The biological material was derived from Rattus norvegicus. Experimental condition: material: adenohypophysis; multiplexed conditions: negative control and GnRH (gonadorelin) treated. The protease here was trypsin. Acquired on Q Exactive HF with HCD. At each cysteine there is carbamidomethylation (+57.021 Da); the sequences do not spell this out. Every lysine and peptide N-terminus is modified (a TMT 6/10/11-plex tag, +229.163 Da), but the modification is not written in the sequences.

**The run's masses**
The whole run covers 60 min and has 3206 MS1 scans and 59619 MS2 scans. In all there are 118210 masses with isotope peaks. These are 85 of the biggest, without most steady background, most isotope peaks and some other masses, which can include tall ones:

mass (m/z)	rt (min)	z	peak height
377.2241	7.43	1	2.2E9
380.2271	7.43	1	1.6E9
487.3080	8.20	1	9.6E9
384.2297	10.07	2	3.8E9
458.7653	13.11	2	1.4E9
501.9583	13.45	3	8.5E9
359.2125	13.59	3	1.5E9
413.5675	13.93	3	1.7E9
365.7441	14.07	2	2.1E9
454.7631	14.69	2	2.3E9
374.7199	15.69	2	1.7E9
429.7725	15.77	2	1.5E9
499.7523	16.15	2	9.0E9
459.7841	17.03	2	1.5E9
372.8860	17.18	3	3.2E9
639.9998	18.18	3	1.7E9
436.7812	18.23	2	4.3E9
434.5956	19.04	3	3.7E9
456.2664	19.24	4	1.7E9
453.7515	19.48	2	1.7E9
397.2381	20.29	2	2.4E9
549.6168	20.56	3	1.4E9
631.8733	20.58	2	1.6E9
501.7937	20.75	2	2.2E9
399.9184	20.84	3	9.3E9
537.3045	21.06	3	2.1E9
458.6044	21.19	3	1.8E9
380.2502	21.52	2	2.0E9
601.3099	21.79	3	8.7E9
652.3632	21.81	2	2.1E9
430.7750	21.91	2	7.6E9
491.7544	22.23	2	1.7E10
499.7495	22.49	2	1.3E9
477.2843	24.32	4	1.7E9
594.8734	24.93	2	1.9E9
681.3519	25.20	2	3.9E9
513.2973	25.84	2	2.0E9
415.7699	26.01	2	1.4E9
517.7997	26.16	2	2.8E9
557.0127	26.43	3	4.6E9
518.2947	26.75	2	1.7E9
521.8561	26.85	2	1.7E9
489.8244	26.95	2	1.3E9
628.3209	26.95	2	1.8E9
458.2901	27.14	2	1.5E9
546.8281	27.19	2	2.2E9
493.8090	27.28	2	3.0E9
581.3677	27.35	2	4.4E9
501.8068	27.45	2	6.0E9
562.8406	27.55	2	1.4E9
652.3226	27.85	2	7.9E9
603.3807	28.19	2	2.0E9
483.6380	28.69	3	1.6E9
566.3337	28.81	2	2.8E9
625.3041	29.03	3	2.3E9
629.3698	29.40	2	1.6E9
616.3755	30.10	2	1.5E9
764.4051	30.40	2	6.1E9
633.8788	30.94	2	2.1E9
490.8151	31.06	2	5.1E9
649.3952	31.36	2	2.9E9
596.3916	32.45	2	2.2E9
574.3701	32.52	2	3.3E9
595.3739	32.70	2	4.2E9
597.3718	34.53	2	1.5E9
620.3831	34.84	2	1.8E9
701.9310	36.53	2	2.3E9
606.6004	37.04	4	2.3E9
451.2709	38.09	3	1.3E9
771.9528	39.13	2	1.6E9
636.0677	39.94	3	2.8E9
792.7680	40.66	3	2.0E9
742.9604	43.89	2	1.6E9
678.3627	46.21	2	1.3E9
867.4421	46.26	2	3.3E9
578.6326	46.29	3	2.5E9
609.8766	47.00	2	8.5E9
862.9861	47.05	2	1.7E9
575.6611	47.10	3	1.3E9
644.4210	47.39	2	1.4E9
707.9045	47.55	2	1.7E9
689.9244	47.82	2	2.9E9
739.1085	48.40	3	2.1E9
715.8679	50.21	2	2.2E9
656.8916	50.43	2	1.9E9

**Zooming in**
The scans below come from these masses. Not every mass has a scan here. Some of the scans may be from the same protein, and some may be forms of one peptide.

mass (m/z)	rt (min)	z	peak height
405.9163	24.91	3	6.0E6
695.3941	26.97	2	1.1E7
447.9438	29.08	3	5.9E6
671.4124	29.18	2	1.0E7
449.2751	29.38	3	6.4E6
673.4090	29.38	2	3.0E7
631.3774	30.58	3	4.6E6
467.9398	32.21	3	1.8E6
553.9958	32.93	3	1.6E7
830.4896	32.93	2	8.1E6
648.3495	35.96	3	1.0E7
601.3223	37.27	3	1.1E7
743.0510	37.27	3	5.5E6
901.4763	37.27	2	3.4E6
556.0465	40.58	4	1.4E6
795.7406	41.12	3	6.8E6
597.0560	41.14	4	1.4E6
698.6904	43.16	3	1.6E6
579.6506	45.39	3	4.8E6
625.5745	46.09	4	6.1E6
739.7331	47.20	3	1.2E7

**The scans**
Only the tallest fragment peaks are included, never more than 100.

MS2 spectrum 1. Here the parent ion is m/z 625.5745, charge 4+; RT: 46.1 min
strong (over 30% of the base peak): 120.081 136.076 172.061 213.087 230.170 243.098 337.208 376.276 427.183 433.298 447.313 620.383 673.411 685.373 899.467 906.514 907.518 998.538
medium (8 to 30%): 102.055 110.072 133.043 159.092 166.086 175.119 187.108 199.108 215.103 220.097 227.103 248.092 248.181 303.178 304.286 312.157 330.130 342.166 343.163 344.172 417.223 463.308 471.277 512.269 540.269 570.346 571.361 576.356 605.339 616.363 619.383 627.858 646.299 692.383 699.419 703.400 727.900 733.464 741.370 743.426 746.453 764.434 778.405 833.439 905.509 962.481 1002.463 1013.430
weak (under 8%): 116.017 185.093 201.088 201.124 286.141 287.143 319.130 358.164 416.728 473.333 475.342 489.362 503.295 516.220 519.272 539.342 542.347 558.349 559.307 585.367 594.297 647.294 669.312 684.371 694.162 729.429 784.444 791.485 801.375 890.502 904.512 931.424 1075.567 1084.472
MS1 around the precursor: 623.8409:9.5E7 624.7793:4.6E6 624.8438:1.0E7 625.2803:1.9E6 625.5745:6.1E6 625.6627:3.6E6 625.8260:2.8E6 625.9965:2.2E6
Peptide matches:
1) GPSVDVDVPDVDLECPEAK [firm]
Source protein: AHNAK nucleoprotein (Ahnak, A0ABK0LFP9)
Peaks accounted for: 899.467 [b_7], 673.411 [y_4], 376.276 [y_1], 685.373 [b_5], 447.313 [y_2], 427.183 [int. DVPD], 230.170 [tag ion], 998.538 [b_8], 337.208 [y_4^2+], 833.439 [y_5], 570.346 [b_4], 133.043 [C(cam) immonium], 102.055 [E immonium], 312.157 [int. DVP], 576.356 [y_3], 330.130 [int. DVD], 471.277 [b_3], 540.269 [int. PDVDL], 962.481 [y_6], 417.223 [y_5^2+], 669.312 [int. PDVDLE], 784.444 [b_6], 1075.567 [y_7], 358.164 [int. DLE], 558.349 [y_3-18], 542.347 [a_4]

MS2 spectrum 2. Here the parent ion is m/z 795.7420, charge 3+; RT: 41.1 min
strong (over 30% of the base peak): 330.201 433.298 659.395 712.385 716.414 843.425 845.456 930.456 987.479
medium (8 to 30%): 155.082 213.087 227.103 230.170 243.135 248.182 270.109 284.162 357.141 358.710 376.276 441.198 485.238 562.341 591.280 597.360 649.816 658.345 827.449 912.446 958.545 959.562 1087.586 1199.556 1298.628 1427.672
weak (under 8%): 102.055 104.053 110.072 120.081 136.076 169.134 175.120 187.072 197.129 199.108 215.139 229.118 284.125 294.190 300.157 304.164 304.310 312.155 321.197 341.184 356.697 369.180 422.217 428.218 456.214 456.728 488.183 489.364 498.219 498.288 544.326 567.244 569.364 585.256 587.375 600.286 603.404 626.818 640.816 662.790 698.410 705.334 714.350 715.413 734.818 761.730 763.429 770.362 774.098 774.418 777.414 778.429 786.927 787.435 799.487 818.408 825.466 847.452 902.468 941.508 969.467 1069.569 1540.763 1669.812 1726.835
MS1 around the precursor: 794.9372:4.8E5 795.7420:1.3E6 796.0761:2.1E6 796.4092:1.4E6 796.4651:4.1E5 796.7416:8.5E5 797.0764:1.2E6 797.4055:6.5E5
Peptide matches:
1) GPNVDMSGPDVEIEGPEGK [firm]
Source protein: AHNAK nucleoprotein (Ahnak, A0ABK0LFP9)
Peaks accounted for: 716.414 [y_5], 659.395 [y_4], 433.298 [y_2], 845.456 [y_6], 843.425 [b_6], 712.385 [b_5], 987.479 [b_8], 930.456 [b_7], 330.201 [y_4^2+], 376.276 [y_1], 1199.556 [b_10], 270.109 [int. GPD], 213.087 [int. PD], 230.170 [tag ion], 1427.672 [b_12], 597.360 [b_4], 562.341 [y_3], 958.545 [y_7], 357.141 [int. SGPD], 441.198 [int. PDVE], 155.082 [int. GP], 227.103 [int. PE], 827.449 [y_6-18], 358.710 [y_5^2+], 1298.628 [b_11], 1087.586 [y_8], 243.135 [int. EI], 912.446 [b_7-18], 312.155 [int. PDV], 544.326 [y_3-18], 969.467 [b_8-18], 215.139 [int. EI-28], 229.118 [int. VE], 199.108 [int. PE-28], 104.053 [M immonium], 284.125 [int. EGP], 102.055 [E immonium], 498.288 [b_3], 902.468 [a_7], 1726.835 [b_15], 321.197 [y_4-18^2+], 941.508 [y_7-17], 1540.763 [b_13], 569.364 [a_4], 187.072 [int. EG], 1669.812 [b_14], 1069.569 [y_8-18], 300.157 [int. IEG], 369.180 [int. GPDV], 698.410 [y_5-18]

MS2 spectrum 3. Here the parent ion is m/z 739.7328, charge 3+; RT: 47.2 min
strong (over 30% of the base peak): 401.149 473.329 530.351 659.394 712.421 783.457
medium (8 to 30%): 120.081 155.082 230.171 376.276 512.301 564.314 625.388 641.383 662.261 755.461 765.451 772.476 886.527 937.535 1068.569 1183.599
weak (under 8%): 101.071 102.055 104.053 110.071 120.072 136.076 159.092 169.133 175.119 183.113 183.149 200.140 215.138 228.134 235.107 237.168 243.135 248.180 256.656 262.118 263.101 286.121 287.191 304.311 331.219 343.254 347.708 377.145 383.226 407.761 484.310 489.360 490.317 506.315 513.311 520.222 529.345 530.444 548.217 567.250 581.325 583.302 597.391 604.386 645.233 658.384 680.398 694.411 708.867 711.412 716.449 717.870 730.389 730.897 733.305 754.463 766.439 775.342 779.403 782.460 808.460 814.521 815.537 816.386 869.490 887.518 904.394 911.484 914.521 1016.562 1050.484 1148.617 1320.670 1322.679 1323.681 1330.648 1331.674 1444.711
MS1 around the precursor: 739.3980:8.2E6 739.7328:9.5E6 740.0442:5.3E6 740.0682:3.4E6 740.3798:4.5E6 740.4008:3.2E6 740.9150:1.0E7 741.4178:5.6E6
Peptide matches:
1) GPQISAPGMDFNLEGPK picked at isotope +1 [firm]
Source protein: AHNAK nucleoprotein (Ahnak, A0ABK0LFP9)
Peaks accounted for: 530.351 [y_3], 783.457 [b_6], 659.394 [y_4], 473.329 [y_2], 401.149 [int. PGMD], 712.421 [b_5], 376.276 [y_1], 120.081 [F immonium], 230.171 [tag ion], 625.388 [b_4], 1183.599 [b_10], 662.261 [int. PGMDFN], 755.461 [a_6], 512.301 [b_3], 772.476 [y_5], 765.451 [b_6-18], 641.383 [y_4-18], 937.535 [b_8], 1068.569 [b_9], 155.082 [int. PG], 886.527 [y_6], 597.391 [a_4], 694.411 [b_5-18], 548.217 [int. PGMDF], 200.140 [int. NL-28], 228.134 [int. NL], 766.439 [b_6-17], 1444.711 [b_12], 104.053 [M immonium], 243.135 [int. LE], 262.118 [int. FN], 286.121 [int. PGM], 237.168 [y_2^2+], 869.490 [y_6-17], 235.107 [int. DF-28], 101.071 [Q immonium], 377.145 [int. DFN], 215.138 [int. LE-28], 1148.617 [y_8], 102.055 [E immonium], 754.463 [y_5-18], 287.191 [b_1], 1016.562 [y_7-17], 263.101 [int. DF], 484.310 [a_3]

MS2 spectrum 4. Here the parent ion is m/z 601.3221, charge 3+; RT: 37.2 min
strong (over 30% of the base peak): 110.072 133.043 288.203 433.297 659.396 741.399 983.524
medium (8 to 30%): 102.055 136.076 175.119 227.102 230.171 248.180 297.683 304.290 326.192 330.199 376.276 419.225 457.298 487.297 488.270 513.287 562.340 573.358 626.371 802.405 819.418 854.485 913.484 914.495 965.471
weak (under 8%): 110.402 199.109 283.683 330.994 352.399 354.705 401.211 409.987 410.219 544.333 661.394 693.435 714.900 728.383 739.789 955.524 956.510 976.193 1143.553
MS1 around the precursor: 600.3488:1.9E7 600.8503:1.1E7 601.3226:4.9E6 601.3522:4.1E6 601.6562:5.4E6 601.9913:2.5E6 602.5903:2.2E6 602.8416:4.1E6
Peptide matches:
1) GPEIDIECPEGK [firm]
Source protein: AHNAK nucleoprotein (Ahnak, A0ABK0LFP9)
Peaks accounted for: 659.396 [y_4], 741.399 [b_5], 433.297 [y_2], 983.524 [b_7], 133.043 [C(cam) immonium], 330.199 [y_4^2+], 230.171 [tag ion], 562.340 [y_3], 376.276 [y_1], 854.485 [b_6], 513.287 [b_3], 102.055 [E immonium], 819.418 [y_5], 227.102 [int. PE], 626.371 [b_4], 544.333 [y_3-18], 955.524 [a_7], 199.109 [int. PE-28], 410.219 [y_5^2+], 1143.553 [b_8], 401.211 [y_5-18^2+]
Another precursor seems to contribute: IGGHGGEYGEEALQR, 3+, precursor 601.31. Ions: 175.119 [y_1], 457.298 [b_3], 487.297 [y_4], 802.405 [y_7], 965.471 [y_8]

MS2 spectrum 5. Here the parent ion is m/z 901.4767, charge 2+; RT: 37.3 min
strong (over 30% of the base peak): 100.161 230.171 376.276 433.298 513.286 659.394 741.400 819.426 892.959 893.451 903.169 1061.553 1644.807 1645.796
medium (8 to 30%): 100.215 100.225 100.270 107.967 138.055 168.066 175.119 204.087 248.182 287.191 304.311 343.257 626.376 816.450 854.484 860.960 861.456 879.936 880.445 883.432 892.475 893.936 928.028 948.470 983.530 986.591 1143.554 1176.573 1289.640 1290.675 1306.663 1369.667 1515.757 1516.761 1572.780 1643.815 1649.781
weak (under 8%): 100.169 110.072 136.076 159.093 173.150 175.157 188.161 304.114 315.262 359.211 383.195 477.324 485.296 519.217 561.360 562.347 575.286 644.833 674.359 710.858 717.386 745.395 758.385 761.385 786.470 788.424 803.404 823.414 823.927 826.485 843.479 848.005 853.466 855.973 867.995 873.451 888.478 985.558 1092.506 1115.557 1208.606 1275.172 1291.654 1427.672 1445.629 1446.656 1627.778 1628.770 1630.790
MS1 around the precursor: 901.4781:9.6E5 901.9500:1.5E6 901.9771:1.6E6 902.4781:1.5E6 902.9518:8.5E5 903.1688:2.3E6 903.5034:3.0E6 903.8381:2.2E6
The same neutral mass as scan 4, at another charge and at about the same time. Recurring here: that scan's b_6, b_7, b_8, y_1, y_2, y_3, y_4 and y_5.
Peptide matches:
1) GPEIDIECPEGK [firm]
Source protein: AHNAK nucleoprotein (Ahnak, A0ABK0LFP9)
Peaks accounted for: 230.171 [tag ion], 741.400 [b_5], 433.298 [y_2], 659.394 [y_4], 1061.553 [y_7], 376.276 [y_1], 819.426 [y_5], 513.286 [b_3], 892.959 [prec-17^2+], 287.191 [b_1], 892.475 [prec-18^2+], 1176.573 [y_8], 983.530 [b_7], 1143.554 [b_8], 948.470 [y_6], 1369.667 [b_10], 626.376 [b_4], 854.484 [b_6], 1516.761 [y_11 iso1], 1515.757 [y_11], 1115.557 [a_8], 562.347 [y_3], 485.296 [a_3], 826.485 [a_6], 758.385 [y_11^2+]

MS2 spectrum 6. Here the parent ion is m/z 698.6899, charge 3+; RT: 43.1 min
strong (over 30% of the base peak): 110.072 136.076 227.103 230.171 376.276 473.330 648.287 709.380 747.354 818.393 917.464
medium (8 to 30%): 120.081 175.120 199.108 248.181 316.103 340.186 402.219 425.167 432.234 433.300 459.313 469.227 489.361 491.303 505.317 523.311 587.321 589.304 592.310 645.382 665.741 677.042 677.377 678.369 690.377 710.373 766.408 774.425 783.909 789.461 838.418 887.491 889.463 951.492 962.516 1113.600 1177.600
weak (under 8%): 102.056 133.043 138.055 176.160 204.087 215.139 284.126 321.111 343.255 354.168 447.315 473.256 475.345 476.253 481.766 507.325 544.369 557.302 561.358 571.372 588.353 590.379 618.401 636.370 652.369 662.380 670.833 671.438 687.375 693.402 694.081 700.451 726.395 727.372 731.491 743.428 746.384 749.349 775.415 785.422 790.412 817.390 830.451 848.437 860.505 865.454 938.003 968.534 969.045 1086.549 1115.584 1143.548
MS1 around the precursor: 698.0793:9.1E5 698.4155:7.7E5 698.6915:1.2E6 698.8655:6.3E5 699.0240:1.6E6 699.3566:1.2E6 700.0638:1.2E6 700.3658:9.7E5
Peptide matches:
1) GDMDVAVPEIEGEM[+15.9949]K [firm]
Source protein: AHNAK nucleoprotein (Ahnak, A0ABK0LFP9)
Peaks accounted for: 818.393 [b_6], 376.276 [y_1], 917.464 [b_7], 230.171 [tag ion], 648.287 [b_4], 747.354 [b_5], 709.380 [y_4], 645.382 [y_4-64], 1113.600 [y_8-64], 1177.600 [y_8], 838.418 [y_5], 589.304 [y_8^2+], 774.425 [y_5-64], 340.186 [int. PEI], 469.227 [int. PEIE], 523.311 [y_2], 889.463 [a_7], 459.313 [y_2-64], 402.219 [b_2], 102.056 [E immonium], 588.353 [y_3-64], 1143.548 [b_9], 476.253 [y_6^2+], 557.302 [y_8-64^2+]

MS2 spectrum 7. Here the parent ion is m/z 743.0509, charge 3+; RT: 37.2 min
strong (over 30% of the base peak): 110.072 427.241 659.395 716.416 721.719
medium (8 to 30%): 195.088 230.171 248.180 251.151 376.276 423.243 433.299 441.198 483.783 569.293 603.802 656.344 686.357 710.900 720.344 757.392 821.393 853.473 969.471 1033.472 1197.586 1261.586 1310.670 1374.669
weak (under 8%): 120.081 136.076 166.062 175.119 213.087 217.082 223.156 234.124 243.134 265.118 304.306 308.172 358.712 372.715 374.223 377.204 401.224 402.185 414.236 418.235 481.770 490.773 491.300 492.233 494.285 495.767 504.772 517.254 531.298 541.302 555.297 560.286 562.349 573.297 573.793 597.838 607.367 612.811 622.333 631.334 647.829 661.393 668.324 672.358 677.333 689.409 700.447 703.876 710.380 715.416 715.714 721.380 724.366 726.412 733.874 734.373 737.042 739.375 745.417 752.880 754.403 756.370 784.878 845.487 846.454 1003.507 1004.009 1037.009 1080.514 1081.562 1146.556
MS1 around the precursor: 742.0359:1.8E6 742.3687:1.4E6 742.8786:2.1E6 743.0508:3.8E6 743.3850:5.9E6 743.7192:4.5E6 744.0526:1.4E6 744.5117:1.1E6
Peptide matches:
1) M[+15.9949]DIDTPDIDIHGPEGK [firm]
Source protein: AHNAK nucleoprotein (Ahnak, A0ABK0LFP9)
Peaks accounted for: 716.416 [y_5], 110.072 [H immonium], 659.395 [y_4], 427.241 [y_6^2+], 721.719 [prec-64^3+], 1197.586 [b_9-64], 1261.586 [b_9], 821.393 [b_5], 853.473 [y_6], 230.171 [tag ion], 433.299 [y_2], 483.783 [y_7^2+], 441.198 [int. PDID], 376.276 [y_1], 757.392 [b_5-64], 1033.472 [b_7], 1310.670 [b_10-64], 656.344 [b_4-64], 1374.669 [b_10], 720.344 [b_4], 195.088 [int. HG], 251.151 [int. IH], 969.471 [b_7-64], 597.838 [y_9^2+], 756.370 [b_11^2+], 213.087 [int. PD], 784.878 [b_12^2+], 737.042 [prec-18^3+], 754.403 [y_12^2+], 541.302 [y_8^2+], 308.172 [int. IHG], 217.082 [int. DT], 358.712 [y_5^2+], 492.233 [b_2], 703.876 [y_11^2+], 223.156 [int. IH-28], 1146.556 [b_8], 377.204 [b_1], 418.235 [y_6-18^2+]

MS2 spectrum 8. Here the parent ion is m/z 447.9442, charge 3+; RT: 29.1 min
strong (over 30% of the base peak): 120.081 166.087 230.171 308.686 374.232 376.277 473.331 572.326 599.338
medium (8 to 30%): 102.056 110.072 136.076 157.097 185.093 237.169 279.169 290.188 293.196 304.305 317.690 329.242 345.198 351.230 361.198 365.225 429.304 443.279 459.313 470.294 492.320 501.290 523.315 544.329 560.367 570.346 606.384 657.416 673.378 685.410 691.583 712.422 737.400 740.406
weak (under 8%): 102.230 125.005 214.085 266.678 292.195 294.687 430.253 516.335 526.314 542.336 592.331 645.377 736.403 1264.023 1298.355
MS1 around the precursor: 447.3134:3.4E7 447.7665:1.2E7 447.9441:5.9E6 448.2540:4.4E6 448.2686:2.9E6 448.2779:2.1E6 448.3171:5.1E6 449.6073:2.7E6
Peptide matches:
1) AEAALPSPK [firm]
Source protein: AHNAK nucleoprotein (Ahnak, A0ABK0LFP9)
Peaks accounted for: 230.171 [tag ion], 376.277 [y_1], 572.326 [b_4], 473.331 [y_2], 544.329 [a_4], 102.056 [E immonium], 685.410 [b_5], 501.290 [b_3], 657.416 [y_4], 237.169 [y_2^2+], 560.367 [y_3], 430.253 [b_2]

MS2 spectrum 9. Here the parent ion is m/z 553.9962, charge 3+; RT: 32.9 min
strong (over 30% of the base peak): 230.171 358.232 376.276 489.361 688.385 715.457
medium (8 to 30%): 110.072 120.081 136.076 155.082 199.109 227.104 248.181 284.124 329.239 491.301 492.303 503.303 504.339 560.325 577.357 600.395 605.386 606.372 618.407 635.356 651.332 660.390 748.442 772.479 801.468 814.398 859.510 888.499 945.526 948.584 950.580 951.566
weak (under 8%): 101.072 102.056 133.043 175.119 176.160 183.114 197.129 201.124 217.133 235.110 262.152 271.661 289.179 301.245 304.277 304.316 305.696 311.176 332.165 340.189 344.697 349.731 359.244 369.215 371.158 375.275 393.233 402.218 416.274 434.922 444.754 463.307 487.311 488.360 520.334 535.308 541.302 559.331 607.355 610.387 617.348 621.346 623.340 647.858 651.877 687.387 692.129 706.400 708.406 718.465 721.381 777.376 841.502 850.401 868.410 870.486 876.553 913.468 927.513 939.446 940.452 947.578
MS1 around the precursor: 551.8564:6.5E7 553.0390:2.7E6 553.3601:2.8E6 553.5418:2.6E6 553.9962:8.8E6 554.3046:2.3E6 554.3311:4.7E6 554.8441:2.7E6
Peptide matches:
1) VSSGQISGPEIK [firm]
Source protein: AHNAK nucleoprotein (Ahnak, A0ABK0LFP9)
Peaks accounted for: 376.276 [y_1], 688.385 [b_5], 489.361 [y_2], 230.171 [tag ion], 358.232 [y_4^2+], 715.457 [y_4], 560.325 [b_4], 772.479 [y_5], 618.407 [y_3], 859.510 [y_6], 227.104 [int. PE], 801.468 [b_6], 660.390 [a_5], 888.499 [b_7], 945.526 [b_8], 503.303 [b_3], 155.082 [int. GP], 199.109 [int. PE-28], 284.124 [int. GPE], 329.239 [b_1], 600.395 [y_3-18], 101.072 [Q immonium], 416.274 [b_2], 371.158 [int. SGPE], 102.056 [E immonium], 927.513 [b_8-18], 841.502 [y_6-18], 301.245 [a_1], 201.124 [int. IS], 340.189 [int. PEI], 870.486 [b_7-18], 183.114 [int. IS-18]
Another precursor seems to contribute: YVECSALTQK, 3+, precursor 552.97. Ions: 492.303 [b_2], 504.339 [y_2], 605.386 [y_3], 621.346 [b_3], 718.465 [y_4], 868.410 [b_5], 939.446 [b_6]

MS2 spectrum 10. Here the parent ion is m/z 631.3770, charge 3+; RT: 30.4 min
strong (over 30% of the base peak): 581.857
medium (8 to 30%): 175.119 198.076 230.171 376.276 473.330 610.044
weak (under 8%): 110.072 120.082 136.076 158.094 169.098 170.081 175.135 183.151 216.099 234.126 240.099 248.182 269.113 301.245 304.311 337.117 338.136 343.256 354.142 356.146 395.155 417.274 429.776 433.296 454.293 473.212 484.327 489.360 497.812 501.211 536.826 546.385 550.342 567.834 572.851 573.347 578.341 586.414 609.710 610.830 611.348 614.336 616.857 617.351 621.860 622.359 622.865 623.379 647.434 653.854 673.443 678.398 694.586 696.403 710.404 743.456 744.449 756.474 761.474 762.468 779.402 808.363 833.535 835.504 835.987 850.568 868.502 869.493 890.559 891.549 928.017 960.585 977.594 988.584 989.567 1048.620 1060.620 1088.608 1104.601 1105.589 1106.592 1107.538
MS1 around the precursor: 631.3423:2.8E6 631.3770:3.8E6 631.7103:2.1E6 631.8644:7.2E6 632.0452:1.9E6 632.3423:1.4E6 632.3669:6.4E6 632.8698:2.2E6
Peptide matches:
1) VKGDVDM[+15.9949]SLPK [good]
Source protein: AHNAK nucleoprotein (Ahnak, A0ABK0LFP9)
Peaks accounted for: 610.044 [prec-64^3+], 473.330 [y_2], 376.276 [y_1], 230.171 [tag ion], 429.776 [b_4^2+], 536.826 [b_6^2+], 673.443 [y_4], 653.854 [b_8^2+], 586.414 [y_3], 710.404 [b_9^2+], 301.245 [a_1]

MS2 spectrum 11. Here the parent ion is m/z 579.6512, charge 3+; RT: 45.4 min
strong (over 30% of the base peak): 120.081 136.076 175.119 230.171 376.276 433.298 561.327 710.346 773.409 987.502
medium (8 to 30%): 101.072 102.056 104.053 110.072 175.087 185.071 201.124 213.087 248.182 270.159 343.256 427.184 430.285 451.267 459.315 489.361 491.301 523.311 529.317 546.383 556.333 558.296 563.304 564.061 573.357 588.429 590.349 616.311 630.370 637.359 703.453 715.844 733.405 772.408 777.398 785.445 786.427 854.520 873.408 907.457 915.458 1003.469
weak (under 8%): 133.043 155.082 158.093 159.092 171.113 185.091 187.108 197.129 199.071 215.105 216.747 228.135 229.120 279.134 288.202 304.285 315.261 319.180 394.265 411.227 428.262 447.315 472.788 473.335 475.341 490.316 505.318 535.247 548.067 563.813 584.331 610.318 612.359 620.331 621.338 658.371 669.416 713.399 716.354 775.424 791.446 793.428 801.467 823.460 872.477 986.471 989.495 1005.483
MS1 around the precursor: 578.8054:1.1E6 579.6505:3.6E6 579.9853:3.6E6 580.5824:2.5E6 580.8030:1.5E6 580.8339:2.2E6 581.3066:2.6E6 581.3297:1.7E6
Peptide matches:
1) ISMPDVDLNM[+15.9949]K [firm]
Source protein: AHNAK nucleoprotein (Ahnak, A0ABK0LFP9)
Peaks accounted for: 376.276 [y_1], 230.171 [tag ion], 773.409 [b_5], 561.327 [b_3], 987.502 [b_7], 573.357 [y_3-64], 637.359 [y_3], 459.315 [y_2-64], 430.285 [b_2], 427.184 [int. PDVD], 523.311 [y_2], 343.256 [b_1], 733.405 [y_4-17], 104.053 [M immonium], 801.467 [y_5-64], 872.477 [b_6], 315.261 [a_1], 319.180 [y_3^2+], 658.371 [b_4], 620.331 [y_3-17]

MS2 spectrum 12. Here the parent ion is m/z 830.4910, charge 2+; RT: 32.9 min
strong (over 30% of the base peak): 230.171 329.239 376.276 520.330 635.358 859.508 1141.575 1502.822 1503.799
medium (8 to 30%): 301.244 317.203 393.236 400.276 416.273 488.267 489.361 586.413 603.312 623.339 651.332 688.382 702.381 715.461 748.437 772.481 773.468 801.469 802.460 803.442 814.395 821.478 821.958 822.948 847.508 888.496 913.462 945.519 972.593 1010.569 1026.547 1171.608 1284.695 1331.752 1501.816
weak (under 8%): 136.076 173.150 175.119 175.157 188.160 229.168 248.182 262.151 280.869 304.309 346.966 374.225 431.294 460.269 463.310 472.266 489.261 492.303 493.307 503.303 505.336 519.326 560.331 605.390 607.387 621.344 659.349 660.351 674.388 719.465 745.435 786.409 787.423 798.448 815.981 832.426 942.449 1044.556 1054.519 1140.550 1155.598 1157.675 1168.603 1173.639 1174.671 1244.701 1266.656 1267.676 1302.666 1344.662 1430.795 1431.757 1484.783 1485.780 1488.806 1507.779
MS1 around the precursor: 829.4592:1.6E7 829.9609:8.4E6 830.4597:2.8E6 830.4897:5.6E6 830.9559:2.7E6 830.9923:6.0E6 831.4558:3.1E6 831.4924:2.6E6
Same neutral mass as scan 9, in a different charge state and at about the same time. Shared peaks include that scan's b_6, b_7, b_8, y_1, y_2, y_4, y_5 and y_6.
Peptide matches:
1) VSSGQISGPEIK [firm]
Source protein: AHNAK nucleoprotein (Ahnak, A0ABK0LFP9)
Peaks accounted for: 230.171 [tag ion], 376.276 [y_1], 329.239 [b_1], 859.508 [y_6], 688.382 [b_5], 801.469 [b_6], 821.478 [prec-18^2+], 772.481 [y_5], 489.361 [y_2], 301.244 [a_1], 1331.752 [y_11], 416.273 [b_2], 773.468 [a_6], 715.461 [y_4], 1284.695 [b_11], 888.496 [b_7], 1171.608 [b_10], 945.519 [b_8], 972.593 [y_7], 1157.675 [y_9], 503.303 [b_3], 1244.701 [y_10], 560.331 [b_4], 1267.676 [b_11-17]

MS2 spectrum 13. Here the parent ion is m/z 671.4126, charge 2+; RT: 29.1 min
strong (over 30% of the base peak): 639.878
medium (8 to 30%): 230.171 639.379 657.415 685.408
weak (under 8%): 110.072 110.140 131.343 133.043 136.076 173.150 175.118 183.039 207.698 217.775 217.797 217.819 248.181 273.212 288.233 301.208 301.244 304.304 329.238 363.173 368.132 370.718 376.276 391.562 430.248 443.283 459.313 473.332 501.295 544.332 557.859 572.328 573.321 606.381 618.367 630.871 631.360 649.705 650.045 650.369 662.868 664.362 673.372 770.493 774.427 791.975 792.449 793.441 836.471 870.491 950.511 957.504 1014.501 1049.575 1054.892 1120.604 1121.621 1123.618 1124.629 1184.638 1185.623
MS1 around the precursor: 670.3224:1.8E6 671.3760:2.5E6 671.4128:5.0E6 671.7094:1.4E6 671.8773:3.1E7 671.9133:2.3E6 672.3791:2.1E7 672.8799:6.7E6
Same neutral mass as scan 8, at another charge and at about the same time. Shared peaks include scan 8's b_2, b_3, b_4, b_5, y_1, y_2 and y_4.
Peptide matches:
1) AEAALPSPK [good]
Source protein: AHNAK nucleoprotein (Ahnak, A0ABK0LFP9)
Peaks accounted for: 230.171 [tag ion], 657.415 [y_4], 685.408 [b_5], 473.332 [y_2], 572.328 [b_4], 376.276 [y_1], 501.295 [b_3], 301.208 [b_1], 770.493 [y_5], 430.248 [b_2], 273.212 [a_1], 544.332 [a_4]

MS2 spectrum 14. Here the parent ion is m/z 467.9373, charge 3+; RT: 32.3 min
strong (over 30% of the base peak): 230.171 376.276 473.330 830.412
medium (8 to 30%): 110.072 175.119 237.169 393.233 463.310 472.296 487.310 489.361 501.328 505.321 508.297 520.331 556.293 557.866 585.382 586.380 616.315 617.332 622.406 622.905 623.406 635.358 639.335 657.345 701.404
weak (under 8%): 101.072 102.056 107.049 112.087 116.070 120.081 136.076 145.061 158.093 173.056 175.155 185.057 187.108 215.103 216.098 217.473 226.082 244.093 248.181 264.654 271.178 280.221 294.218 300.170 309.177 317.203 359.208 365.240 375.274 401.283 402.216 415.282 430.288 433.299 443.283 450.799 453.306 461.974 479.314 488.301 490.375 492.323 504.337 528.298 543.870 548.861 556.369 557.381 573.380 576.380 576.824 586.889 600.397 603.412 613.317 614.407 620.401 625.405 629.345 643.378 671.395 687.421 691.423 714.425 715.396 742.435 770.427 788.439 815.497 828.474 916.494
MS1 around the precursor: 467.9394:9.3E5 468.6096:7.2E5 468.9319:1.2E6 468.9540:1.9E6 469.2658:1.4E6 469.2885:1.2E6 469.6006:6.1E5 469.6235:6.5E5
Peptide matches:
1) GDVDVDVPK [good]
Source protein: AHNAK nucleoprotein (Ahnak, A0ABK0LFP9)
Peaks accounted for: 376.276 [y_1], 473.330 [y_2], 830.412 [b_6], 230.171 [tag ion], 616.315 [b_4], 237.169 [y_2^2+], 701.404 [prec^2+], 402.216 [b_2], 687.421 [y_4]

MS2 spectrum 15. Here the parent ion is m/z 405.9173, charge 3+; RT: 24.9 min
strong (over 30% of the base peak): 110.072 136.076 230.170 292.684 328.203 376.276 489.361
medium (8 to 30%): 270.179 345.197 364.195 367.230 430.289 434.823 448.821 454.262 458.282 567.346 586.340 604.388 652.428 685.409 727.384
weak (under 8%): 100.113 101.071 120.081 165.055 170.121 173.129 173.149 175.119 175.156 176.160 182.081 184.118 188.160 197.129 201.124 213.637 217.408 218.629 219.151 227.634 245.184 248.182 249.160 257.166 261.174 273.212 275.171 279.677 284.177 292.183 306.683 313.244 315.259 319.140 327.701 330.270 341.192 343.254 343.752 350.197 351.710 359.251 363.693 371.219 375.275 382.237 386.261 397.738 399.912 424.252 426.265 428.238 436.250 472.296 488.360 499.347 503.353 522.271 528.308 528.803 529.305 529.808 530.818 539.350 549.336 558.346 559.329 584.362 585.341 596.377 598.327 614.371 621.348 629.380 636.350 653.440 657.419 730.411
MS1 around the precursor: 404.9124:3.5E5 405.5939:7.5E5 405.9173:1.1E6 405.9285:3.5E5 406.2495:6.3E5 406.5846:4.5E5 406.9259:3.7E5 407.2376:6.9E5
Peptide matches: none found

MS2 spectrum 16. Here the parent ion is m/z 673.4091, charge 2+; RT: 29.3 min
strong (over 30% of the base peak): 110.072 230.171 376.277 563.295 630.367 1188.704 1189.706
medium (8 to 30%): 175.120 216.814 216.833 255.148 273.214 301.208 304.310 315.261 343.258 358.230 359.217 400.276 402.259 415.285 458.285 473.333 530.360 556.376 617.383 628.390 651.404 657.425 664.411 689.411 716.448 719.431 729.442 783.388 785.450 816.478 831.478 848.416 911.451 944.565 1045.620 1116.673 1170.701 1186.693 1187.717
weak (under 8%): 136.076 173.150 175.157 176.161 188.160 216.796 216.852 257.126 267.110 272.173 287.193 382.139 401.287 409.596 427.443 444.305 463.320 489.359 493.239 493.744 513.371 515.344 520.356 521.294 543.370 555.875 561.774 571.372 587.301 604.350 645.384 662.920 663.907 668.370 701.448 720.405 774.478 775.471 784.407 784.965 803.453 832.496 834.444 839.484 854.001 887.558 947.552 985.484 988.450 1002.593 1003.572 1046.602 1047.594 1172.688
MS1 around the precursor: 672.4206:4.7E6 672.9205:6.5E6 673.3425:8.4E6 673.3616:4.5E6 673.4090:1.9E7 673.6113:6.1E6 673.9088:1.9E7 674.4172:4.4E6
Peptide matches:
1) ATIDVSGPK [firm]
Source protein: AHNAK nucleoprotein (Ahnak, A0ABK0LFP9)
Peaks accounted for: 230.171 [tag ion], 630.367 [b_4], 376.277 [y_1], 716.448 [y_5], 473.333 [y_2], 301.208 [b_1], 617.383 [y_4], 664.411 [prec-18^2+], 729.442 [b_5], 530.360 [y_3], 402.259 [b_2], 273.214 [a_1], 831.478 [y_6], 944.565 [y_7], 816.478 [b_6], 1045.620 [y_8], 515.344 [b_3], 701.448 [a_5]

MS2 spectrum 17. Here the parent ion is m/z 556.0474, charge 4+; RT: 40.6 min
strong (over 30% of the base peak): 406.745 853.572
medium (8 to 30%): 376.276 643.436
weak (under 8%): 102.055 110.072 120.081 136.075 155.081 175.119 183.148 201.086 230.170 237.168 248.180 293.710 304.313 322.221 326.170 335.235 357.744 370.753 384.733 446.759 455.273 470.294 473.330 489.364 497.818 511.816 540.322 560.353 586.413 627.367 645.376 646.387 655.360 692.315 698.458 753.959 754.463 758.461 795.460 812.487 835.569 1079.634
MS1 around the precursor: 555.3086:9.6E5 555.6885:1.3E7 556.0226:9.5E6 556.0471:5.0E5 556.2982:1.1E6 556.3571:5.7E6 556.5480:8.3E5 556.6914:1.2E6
Peptide matches:
1) ASLGSLEGEAEAETSSPK [good]
Source protein: AHNAK nucleoprotein (Ahnak, A0ABK0LFP9)
Peaks accounted for: 376.276 [y_1], 230.170 [tag ion], 473.330 [y_2], 645.376 [b_5], 237.168 [y_2^2+], 102.055 [E immonium], 758.461 [b_6], 627.367 [b_5-18]

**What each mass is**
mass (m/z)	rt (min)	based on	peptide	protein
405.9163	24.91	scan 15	unassigned	-
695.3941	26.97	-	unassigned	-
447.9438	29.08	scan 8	AEAALPSPK	Ahnak
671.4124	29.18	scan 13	AEAALPSPK	Ahnak
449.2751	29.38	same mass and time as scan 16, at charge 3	ATIDVSGPK	Ahnak
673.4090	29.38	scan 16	ATIDVSGPK	Ahnak
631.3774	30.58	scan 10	VKGDVDM[+15.9949]SLPK	Ahnak
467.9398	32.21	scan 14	GDVDVDVPK	Ahnak
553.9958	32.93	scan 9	VSSGQISGPEIK	Ahnak
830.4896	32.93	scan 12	VSSGQISGPEIK	Ahnak
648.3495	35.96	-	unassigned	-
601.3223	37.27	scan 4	GPEIDIECPEGK	Ahnak
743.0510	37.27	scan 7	M[+15.9949]DIDTPDIDIHGPEGK	Ahnak
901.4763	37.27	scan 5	GPEIDIECPEGK	Ahnak
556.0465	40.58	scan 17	ASLGSLEGEAEAETSSPK	Ahnak
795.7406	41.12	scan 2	GPNVDMSGPDVEIEGPEGK	Ahnak
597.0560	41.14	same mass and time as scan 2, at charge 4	GPNVDMSGPDVEIEGPEGK	Ahnak
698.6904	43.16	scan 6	GDMDVAVPEIEGEM[+15.9949]K	Ahnak
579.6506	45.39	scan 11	ISMPDVDLNM[+15.9949]K	Ahnak
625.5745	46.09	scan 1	GPSVDVDVPDVDLECPEAK	Ahnak
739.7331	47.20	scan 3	GPQISAPGMDFNLEGPK picked at isotope +1	Ahnak

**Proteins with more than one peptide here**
- Scans 1, 2, 3, 4, 5, 6, 7, 8, 9, 10, 11, 12, 13, 14, 16 and 17: 13 peptides of AHNAK nucleoprotein (Ahnak, A0ABK0LFP9). These scans cover residues 1176-1184, 1218-1228, 1490-1504, 2028-2046, 2221-2229, 2236-2254, 3248-3258, 4218-4229, 4288-4303, 4906-4914, 5246-5262, 5308-5319 and 5543-5560 of its 5678 residues.